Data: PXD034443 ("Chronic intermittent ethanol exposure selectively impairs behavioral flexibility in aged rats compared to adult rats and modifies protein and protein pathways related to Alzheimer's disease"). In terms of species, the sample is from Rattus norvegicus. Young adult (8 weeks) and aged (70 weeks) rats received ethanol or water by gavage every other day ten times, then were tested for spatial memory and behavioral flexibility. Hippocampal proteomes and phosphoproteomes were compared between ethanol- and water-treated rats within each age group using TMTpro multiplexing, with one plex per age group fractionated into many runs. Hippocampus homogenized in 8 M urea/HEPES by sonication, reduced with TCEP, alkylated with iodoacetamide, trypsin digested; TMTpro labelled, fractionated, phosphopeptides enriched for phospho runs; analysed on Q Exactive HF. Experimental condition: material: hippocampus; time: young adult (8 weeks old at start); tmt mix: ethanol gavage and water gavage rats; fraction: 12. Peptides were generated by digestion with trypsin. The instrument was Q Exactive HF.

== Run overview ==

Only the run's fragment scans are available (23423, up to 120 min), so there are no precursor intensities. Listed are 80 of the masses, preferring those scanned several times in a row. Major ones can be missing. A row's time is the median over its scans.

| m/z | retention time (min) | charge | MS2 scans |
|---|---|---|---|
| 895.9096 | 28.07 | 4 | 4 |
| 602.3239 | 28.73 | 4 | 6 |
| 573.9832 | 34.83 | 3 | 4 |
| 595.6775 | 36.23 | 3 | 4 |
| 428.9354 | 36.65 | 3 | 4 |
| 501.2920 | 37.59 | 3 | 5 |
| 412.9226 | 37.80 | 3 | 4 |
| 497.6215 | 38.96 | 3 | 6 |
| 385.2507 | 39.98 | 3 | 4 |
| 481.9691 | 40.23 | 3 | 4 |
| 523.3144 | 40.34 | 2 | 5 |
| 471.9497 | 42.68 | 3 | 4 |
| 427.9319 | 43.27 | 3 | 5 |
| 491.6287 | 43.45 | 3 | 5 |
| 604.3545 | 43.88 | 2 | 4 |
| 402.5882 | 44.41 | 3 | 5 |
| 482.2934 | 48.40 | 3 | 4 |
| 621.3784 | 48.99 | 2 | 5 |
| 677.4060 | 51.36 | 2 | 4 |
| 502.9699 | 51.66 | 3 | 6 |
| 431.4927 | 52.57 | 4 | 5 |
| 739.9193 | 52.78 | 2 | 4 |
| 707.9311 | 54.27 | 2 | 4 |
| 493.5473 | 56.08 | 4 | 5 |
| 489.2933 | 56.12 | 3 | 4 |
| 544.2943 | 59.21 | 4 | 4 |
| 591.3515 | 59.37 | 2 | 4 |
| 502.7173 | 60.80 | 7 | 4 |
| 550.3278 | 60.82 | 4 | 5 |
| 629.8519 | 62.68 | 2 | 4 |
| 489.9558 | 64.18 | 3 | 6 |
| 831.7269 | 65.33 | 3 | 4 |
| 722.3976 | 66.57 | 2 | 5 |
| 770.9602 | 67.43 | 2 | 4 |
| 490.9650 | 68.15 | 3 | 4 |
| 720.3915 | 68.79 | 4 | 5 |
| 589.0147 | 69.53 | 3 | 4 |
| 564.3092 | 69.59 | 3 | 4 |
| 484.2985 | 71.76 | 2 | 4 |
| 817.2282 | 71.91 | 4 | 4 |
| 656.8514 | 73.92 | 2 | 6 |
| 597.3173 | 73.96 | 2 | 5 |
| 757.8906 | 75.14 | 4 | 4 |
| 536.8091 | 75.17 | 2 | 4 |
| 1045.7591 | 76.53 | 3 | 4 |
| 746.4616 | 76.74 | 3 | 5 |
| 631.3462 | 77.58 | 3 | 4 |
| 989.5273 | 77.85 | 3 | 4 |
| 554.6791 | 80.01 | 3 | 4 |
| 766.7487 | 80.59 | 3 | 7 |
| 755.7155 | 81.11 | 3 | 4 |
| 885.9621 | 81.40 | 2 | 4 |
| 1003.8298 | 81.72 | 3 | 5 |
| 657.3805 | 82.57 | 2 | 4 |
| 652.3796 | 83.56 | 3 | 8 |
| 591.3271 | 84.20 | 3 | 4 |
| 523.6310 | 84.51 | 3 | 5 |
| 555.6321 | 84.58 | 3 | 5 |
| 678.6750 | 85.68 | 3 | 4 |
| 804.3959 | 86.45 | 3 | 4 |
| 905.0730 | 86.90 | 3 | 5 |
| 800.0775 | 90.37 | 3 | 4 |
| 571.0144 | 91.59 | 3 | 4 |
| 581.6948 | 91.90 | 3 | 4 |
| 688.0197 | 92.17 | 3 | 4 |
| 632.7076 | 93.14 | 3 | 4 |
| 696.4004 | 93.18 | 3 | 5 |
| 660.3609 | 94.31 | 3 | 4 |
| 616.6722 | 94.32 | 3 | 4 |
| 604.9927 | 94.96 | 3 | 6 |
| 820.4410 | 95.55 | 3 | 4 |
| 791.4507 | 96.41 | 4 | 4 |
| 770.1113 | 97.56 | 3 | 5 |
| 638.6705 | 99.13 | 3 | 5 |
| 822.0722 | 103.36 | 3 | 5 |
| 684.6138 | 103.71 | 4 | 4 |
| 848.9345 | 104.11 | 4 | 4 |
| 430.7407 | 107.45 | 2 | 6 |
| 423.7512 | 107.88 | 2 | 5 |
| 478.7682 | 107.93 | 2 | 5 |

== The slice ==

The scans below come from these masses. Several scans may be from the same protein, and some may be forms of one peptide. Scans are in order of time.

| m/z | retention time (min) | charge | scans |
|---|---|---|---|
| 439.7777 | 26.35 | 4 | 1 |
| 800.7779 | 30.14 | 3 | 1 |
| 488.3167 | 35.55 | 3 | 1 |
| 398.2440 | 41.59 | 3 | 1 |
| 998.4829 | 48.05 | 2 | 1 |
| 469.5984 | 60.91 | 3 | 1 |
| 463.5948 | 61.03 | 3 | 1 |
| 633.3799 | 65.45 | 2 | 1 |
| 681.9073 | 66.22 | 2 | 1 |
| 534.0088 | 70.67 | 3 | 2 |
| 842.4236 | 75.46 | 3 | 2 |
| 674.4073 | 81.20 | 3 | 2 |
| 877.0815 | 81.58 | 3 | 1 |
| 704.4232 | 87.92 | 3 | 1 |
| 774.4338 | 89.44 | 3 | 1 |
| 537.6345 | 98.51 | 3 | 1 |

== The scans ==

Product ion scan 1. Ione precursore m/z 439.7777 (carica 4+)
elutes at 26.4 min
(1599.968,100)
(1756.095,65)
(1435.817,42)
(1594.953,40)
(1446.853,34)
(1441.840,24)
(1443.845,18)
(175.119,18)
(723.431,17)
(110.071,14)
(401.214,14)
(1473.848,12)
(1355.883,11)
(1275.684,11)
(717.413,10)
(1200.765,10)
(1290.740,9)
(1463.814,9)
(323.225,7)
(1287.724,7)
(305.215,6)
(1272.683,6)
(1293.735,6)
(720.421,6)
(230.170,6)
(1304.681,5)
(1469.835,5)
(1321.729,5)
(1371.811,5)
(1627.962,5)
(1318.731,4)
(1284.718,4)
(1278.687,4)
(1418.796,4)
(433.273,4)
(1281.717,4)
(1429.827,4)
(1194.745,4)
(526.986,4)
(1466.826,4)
Ranked matches:
  (tmtpro)-K(tmtpro)GK(tmtpro)EPER | 40%
Assigned peaks:
175.119  y1
401.214  y3
1355.883  b4
1756.095  precursor
305.215  whole tag

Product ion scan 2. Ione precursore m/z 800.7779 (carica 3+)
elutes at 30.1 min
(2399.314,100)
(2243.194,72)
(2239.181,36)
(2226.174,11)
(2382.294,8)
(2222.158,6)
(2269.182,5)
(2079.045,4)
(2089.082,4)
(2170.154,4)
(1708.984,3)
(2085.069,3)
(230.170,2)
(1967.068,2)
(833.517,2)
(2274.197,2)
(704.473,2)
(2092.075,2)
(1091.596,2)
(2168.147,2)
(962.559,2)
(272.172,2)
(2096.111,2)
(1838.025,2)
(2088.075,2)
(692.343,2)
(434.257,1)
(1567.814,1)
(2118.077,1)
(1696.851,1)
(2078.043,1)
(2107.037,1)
Ranked matches:
  (tmtpro)-EEEGQK(tmtpro)EEEK(tmtpro)PR | 90%
Assigned peaks:
272.172  y2
704.473  y3
833.517  y4
962.559  y5
1091.596  y6
1708.984  y9
1838.025  y10
1967.068  y11
434.257  b1
692.343  b3
1567.814  b8
1696.851  b9

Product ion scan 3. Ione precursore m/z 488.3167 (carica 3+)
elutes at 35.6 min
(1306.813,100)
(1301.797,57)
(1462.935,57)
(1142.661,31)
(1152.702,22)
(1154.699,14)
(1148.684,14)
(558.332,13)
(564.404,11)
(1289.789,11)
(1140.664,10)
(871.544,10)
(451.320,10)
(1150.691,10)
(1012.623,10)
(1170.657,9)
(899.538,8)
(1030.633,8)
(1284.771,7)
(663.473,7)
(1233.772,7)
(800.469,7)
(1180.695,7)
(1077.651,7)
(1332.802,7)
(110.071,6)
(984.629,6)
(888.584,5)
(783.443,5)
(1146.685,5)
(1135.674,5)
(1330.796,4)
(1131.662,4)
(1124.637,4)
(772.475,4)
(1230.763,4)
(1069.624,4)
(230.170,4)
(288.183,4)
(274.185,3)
Ranked matches:
  (tmtpro)-RNPQVLK(tmtpro) | 99%
Assigned peaks:
451.320  y1
564.404  y2
663.473  y3
888.584  y5
288.183  b2++
800.469  b4
899.538  b5
1012.623  b6
558.332  b2-NH3
783.443  b4-NH3
772.475  a4
871.544  a5
984.629  a6
1462.935  precursor

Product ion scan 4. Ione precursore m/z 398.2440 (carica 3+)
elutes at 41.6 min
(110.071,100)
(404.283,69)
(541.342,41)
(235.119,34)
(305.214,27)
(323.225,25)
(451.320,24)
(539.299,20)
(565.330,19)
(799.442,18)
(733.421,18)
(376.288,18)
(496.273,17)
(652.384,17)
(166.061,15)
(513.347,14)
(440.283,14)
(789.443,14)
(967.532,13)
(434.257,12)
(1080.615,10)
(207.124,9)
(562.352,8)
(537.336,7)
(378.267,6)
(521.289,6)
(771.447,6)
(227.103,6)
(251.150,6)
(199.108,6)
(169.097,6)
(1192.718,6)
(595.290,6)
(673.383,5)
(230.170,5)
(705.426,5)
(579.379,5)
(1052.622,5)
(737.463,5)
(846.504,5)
Ranked matches: none found

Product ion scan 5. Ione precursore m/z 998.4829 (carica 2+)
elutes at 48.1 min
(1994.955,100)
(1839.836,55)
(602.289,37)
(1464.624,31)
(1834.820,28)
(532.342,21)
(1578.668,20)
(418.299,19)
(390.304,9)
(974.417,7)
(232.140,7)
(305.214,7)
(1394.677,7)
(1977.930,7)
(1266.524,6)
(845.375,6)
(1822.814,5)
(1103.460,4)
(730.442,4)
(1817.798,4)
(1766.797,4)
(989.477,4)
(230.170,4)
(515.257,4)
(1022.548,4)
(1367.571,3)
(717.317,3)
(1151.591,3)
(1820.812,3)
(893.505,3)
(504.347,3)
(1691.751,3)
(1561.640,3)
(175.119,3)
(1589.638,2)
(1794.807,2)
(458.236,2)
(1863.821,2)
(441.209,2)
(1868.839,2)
Ranked matches:
  (tmtpro)-LNPTYEEQDSGPEGR | 99%
Assigned peaks:
175.119  y1
232.140  y2
458.236  y4
515.257  y5
602.289  y6
717.317  y7
845.375  y8
974.417  y9
1103.460  y10
1266.524  y11
1367.571  y12
1464.624  y13
1578.668  y14
418.299  b1
532.342  b2
730.442  b4
893.505  b5
1022.548  b6
1151.591  b7
1394.677  b9
441.209  y4-NH3
1561.640  y14-NH3
390.304  a1
504.347  a2
989.477  precursor-H2O++
305.214  whole tag

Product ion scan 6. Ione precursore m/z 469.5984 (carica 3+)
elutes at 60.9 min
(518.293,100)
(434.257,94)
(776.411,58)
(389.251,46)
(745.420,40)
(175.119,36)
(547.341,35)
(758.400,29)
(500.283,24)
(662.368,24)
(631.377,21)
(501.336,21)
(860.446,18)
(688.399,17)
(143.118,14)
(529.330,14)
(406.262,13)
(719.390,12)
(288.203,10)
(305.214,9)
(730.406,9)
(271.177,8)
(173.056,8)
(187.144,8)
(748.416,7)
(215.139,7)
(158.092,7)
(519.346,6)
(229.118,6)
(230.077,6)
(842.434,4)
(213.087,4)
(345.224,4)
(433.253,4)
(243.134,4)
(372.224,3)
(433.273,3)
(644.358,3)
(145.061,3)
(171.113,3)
Ranked matches:
  (tmtpro)-EIDGGLETIR | 99%
Assigned peaks:
175.119  y1
288.203  y2
389.251  y3
518.293  y4
631.377  y5
688.399  y6
745.420  y7
860.446  y8
434.257  b1
547.341  b2
662.368  b3
719.390  b4
776.411  b5
158.092  y1-NH3
271.177  y2-NH3
372.224  y3-NH3
500.283  y4-H2O
842.434  y8-H2O
529.330  b2-H2O
644.358  b3-H2O
758.400  b5-H2O
406.262  a1
519.346  a2
748.416  a5
143.118  int GL-CO
145.061  int DG-CO
171.113  int GL
173.056  int DG
187.144  int TI-CO
215.139  int TI
229.118  int ID
230.077  int DGG
243.134  int LE
305.214  whole tag

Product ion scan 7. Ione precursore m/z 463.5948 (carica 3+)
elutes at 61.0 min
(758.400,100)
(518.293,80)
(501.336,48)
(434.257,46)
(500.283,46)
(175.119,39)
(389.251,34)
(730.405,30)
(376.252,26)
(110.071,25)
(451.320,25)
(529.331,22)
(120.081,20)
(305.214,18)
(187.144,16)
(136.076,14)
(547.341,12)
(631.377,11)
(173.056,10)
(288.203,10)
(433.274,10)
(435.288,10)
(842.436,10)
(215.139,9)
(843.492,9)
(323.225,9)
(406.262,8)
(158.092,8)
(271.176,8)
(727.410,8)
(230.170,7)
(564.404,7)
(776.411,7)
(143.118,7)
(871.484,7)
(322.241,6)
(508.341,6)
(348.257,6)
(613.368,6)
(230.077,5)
Compared with scan 6, the neutral mass is about 18.01 Da lighter. Recurring here: scan 6's b1, b2, y1, y2, y3, y4 and y5. Shifted by that mass: that scan's b5 to 758.400, y8 to 842.436.
Ranked matches:
  (tmtpro)-EID(-h2o)GGLETIR | 65%
  (tmtpro)-EIDGGLE(-h2o)TIR | 10%
Localization is not certain.
Assigned peaks for the leading candidate:
175.119  y1
288.203  y2
389.251  y3
518.293  y4
631.377  y5
842.436  y8
434.257  b1
547.341  b2
758.400  b5
871.484  b6
158.092  y1-NH3
271.176  y2-NH3
500.283  y4-H2O
613.368  y5-H2O
727.410  y7-H2O
529.331  b2-H2O
406.262  a1
730.405  a5
843.492  a6
187.144  int TI-CO
215.139  int TI
305.214  whole tag

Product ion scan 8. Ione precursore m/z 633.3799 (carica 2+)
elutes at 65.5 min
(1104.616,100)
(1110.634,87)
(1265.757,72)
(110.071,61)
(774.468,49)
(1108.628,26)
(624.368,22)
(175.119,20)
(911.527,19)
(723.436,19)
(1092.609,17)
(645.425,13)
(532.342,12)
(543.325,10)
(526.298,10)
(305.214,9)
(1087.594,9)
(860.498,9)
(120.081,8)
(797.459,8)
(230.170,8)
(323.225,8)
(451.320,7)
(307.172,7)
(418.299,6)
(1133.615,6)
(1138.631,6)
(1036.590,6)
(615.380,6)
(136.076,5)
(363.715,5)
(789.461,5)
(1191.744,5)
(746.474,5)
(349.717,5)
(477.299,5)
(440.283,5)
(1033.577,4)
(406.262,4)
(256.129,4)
Ranked matches:
  (tmtpro)-TAFVPSALR | 99%
Assigned peaks:
175.119  y1
543.325  y5
789.461  y7
860.498  y8
406.262  b1
477.299  b2
624.368  b3
723.436  b4
526.298  y5-NH3
1265.757  precursor
120.081  Imm-F
305.214  whole tag

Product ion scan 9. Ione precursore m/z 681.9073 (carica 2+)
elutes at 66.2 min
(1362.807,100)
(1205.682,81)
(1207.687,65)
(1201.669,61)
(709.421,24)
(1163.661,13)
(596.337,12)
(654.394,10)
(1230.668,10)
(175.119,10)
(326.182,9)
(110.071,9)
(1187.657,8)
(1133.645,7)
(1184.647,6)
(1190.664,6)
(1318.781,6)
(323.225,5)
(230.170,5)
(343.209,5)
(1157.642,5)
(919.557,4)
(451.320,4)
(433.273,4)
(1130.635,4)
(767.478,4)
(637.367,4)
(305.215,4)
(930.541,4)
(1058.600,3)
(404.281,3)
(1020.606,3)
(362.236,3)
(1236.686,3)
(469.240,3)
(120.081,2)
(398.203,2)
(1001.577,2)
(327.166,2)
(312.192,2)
Ranked matches:
  (tmtpro)-GAYLPLTPAR | 99%
Assigned peaks:
175.119  y1
343.209  y3
654.394  y6
767.478  y7
930.541  y8
1001.577  y9
362.236  b1
433.273  b2
596.337  b3
709.421  b4
919.557  b6
1020.606  b7
326.182  y3-NH3
637.367  y6-NH3
1362.807  precursor
305.215  whole tag

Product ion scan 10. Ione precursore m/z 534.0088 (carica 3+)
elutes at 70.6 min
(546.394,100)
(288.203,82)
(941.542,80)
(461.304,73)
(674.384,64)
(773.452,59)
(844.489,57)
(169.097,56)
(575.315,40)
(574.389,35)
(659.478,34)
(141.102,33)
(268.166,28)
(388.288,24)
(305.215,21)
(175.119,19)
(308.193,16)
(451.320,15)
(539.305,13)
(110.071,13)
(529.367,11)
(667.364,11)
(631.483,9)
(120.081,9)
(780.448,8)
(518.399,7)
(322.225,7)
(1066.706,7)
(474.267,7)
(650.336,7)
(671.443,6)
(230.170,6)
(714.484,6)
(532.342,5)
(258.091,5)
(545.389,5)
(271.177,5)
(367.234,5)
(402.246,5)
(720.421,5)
Ranked matches:
  LK(tmtpro)LPAVVTADLR | 99%
Assigned peaks:
175.119  y1
288.203  y2
474.267  y4
575.315  y5
674.384  y6
773.452  y7
844.489  y8
941.542  y9
546.394  b2
659.478  b3
271.177  y2-NH3
529.367  b2-NH3
518.399  a2
631.483  a3
141.102  int PA-CO
169.097  int PA
268.166  int PAV
367.234  int PAVV
714.484  int K(tmtpro)LPA
305.215  whole tag

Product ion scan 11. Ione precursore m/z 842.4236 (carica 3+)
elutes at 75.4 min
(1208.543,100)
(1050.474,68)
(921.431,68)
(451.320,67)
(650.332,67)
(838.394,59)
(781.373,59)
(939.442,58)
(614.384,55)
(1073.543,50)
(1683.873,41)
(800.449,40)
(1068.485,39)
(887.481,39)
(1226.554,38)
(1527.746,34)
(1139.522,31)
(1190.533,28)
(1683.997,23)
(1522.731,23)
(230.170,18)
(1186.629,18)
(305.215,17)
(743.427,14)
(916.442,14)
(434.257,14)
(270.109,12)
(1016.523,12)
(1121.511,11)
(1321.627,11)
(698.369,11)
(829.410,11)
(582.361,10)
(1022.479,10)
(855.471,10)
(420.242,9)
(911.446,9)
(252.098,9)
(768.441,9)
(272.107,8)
Ranked matches:
  (tmtpro)-DTEMGTEASILGESGEYK(tmtpro) | 99%
Assigned peaks:
451.320  y1
614.384  y2
743.427  y3
800.449  y4
887.481  y5
1016.523  y6
1073.543  y7
1186.629  y8
420.242  b1
650.332  b3
781.373  b4
838.394  b5
939.442  b6
1068.485  b7
1139.522  b8
1226.554  b9
921.431  b6-H2O
1050.474  b7-H2O
1121.511  b8-H2O
1208.543  b9-H2O
1321.627  b10-H2O
911.446  a6
305.215  whole tag

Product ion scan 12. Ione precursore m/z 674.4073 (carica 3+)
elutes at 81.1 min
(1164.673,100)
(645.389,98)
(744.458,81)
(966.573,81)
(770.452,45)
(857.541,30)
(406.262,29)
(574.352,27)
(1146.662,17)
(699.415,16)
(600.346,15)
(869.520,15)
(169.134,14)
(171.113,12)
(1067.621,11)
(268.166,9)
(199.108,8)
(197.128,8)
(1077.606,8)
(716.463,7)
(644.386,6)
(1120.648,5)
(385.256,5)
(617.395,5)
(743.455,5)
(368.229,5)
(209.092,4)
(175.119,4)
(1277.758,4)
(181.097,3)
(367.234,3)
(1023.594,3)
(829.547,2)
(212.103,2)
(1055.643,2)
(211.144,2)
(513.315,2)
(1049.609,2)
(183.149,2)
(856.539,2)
Ranked matches:
  (tmtpro)-TPAAVLPTPVAVSQPIR | 99%
Assigned peaks:
175.119  y1
385.256  y3
513.315  y4
600.346  y5
699.415  y6
770.452  y7
869.520  y8
966.573  y9
1067.621  y10
1164.673  y11
1277.758  y12
406.262  b1
574.352  b3
645.389  b4
744.458  b5
857.541  b6
1055.643  b8
368.229  y3-NH3
1049.609  y10-H2O
1146.662  y11-H2O
617.395  a4
716.463  a5
829.547  a6
169.134  int PV-CO
171.113  int AV
181.097  int PT-H2O
183.149  int LP-CO
197.128  int PV
199.108  int PT
211.144  int LP
268.166  int PVA
367.234  int PVAV

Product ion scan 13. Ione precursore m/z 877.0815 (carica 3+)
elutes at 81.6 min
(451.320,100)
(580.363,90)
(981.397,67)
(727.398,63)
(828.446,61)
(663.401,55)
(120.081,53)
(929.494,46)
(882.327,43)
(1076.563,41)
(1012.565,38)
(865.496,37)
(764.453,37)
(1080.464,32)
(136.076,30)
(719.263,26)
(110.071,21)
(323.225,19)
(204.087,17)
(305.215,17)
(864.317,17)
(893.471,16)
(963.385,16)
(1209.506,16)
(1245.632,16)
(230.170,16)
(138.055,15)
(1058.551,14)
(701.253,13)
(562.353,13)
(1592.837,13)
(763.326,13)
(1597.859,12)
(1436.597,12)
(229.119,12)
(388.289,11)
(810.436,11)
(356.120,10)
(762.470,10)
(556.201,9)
Ranked matches: no reliable match

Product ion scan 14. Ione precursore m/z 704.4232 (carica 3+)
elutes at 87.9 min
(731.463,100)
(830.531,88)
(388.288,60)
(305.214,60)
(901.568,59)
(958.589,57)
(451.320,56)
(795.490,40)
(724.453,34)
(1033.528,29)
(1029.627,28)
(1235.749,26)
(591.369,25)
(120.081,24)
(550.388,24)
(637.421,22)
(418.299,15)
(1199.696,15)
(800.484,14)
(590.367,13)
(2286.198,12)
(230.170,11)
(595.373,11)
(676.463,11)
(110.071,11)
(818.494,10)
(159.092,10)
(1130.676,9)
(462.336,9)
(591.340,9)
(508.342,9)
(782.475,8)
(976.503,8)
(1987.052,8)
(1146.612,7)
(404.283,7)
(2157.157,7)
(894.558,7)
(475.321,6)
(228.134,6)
Ranked matches:
  (tmtpro)-ELALVAGATSVASSVK(tmtpro) | 95%
Assigned peaks:
451.320  y1
550.388  y2
637.421  y3
724.453  y4
795.490  y5
894.558  y6
731.463  b4
830.531  b5
901.568  b6
958.589  b7
1029.627  b8
1130.676  b9
1199.696  b10-H2O
228.134  int VAG
305.214  whole tag
Likely interfering peptide: (tmtpro)-LPTTTFIGGSENTLSLR, 3+, precursor 704.39. Ions: b5 818.494, y9 976.503, y10 1033.528, y11 1146.612

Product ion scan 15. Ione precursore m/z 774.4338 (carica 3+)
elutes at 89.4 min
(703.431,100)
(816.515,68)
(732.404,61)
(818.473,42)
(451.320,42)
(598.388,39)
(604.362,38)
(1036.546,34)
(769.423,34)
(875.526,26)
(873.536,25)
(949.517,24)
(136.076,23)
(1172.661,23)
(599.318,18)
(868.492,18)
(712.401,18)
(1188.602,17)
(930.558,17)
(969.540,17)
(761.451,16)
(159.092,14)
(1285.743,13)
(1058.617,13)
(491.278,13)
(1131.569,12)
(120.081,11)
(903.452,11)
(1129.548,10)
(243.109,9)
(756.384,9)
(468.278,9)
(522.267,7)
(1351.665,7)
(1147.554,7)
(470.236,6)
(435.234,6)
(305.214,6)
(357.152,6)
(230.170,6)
Ranked matches:
  (tmtpro)-GEIVIGGQNISMGYFK(tmtpro) | 99%
Assigned peaks:
451.320  y1
598.388  y2
761.451  y3
818.473  y4
949.517  y5
1036.546  y6
491.278  b2
604.362  b3
703.431  b4
816.515  b5
873.536  b6
930.558  b7
1058.617  b8
1172.661  b9
1285.743  b10
243.109  int QN
357.152  int GGQN
120.081  Imm-F
136.076  Imm-Y
305.214  whole tag

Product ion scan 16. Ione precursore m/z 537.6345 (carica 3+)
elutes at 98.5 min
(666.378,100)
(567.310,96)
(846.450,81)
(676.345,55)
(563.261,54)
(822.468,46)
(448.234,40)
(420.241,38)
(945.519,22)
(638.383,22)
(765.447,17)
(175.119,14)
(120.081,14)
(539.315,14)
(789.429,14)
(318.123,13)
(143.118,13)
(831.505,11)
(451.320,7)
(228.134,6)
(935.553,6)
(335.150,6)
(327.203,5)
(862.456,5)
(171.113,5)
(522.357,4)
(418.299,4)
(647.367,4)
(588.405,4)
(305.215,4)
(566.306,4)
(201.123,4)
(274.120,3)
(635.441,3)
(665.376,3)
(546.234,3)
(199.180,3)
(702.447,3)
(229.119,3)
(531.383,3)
Ranked matches:
  (tmtpro)-DFVVGLLDLC(cam)R | 99%
Assigned peaks:
175.119  y1
335.150  y2
448.234  y3
563.261  y4
676.345  y5
789.429  y6
846.450  y7
945.519  y8
420.241  b1
567.310  b2
666.378  b3
765.447  b4
822.468  b5
935.553  b6
318.123  y2-NH3
546.234  y4-NH3
539.315  a2
638.383  a3
143.118  int GL-CO
171.113  int GL
201.123  int LD-CO
229.119  int LD
274.120  int LC(cam)
120.081  Imm-F
305.215  whole tag

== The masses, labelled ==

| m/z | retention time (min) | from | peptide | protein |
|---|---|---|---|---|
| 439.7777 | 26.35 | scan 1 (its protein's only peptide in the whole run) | (tmtpro)-K(tmtpro)GK(tmtpro)EPER (only a guess) | Hectd2, if the peptide is right (rests on one peptide) |
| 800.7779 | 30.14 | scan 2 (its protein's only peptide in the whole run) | (tmtpro)-EEEGQK(tmtpro)EEEK(tmtpro)PR | Psip1 (rests on one peptide) |
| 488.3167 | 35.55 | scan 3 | (tmtpro)-RNPQVLK(tmtpro) | Ptrh2 |
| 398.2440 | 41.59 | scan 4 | unlabelled | - |
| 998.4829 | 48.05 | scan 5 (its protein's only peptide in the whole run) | (tmtpro)-LNPTYEEQDSGPEGR | Sh2d5 (rests on one peptide) |
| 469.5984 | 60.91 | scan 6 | (tmtpro)-EIDGGLETIR | Etfb |
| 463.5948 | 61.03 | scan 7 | (tmtpro)-EID(-h2o)GGLETIR (uncertain) | Etfb, if the peptide is right |
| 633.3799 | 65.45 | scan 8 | (tmtpro)-TAFVPSALR | Slc27a3 |
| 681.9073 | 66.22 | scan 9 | (tmtpro)-GAYLPLTPAR | Slc27a3 |
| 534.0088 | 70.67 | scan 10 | LK(tmtpro)LPAVVTADLR | Etfb |
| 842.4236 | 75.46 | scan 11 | (tmtpro)-DTEMGTEASILGESGEYK(tmtpro) | Ptrh2 |
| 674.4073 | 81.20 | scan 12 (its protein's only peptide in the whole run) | (tmtpro)-TPAAVLPTPVAVSQPIR | Afdn (rests on one peptide) |
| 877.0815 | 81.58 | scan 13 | unlabelled | - |
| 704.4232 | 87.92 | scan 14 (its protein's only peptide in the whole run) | (tmtpro)-ELALVAGATSVASSVK(tmtpro) | Rnf40 (rests on one peptide) |
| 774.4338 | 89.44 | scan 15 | (tmtpro)-GEIVIGGQNISMGYFK(tmtpro) | Acsl4 |
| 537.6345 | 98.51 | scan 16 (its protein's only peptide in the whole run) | (tmtpro)-DFVVGLLDLC(cam)R | Trpc6 (rests on one peptide) |

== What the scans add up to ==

- Scans 3 and 11: 2 peptides of Peptidyl-tRNA hydrolase 2, mitochondrial (Ptrh2, F6S1A7). These scans cover residues 51-68 and 102-108 of its 181 residues.
- Scans 6 and 10: 2 peptides of Electron transfer flavoprotein subunit beta (Etfb, Q68FU3). These scans cover residues 165-186 of its 255 residues. Scan 7 may belong here too.
- Scans 8 and 9: 2 peptides of long-chain-fatty-acid--CoA ligase (Slc27a3, A6J6L8). These scans cover residues 178-186 and 647-656 of its 667 residues.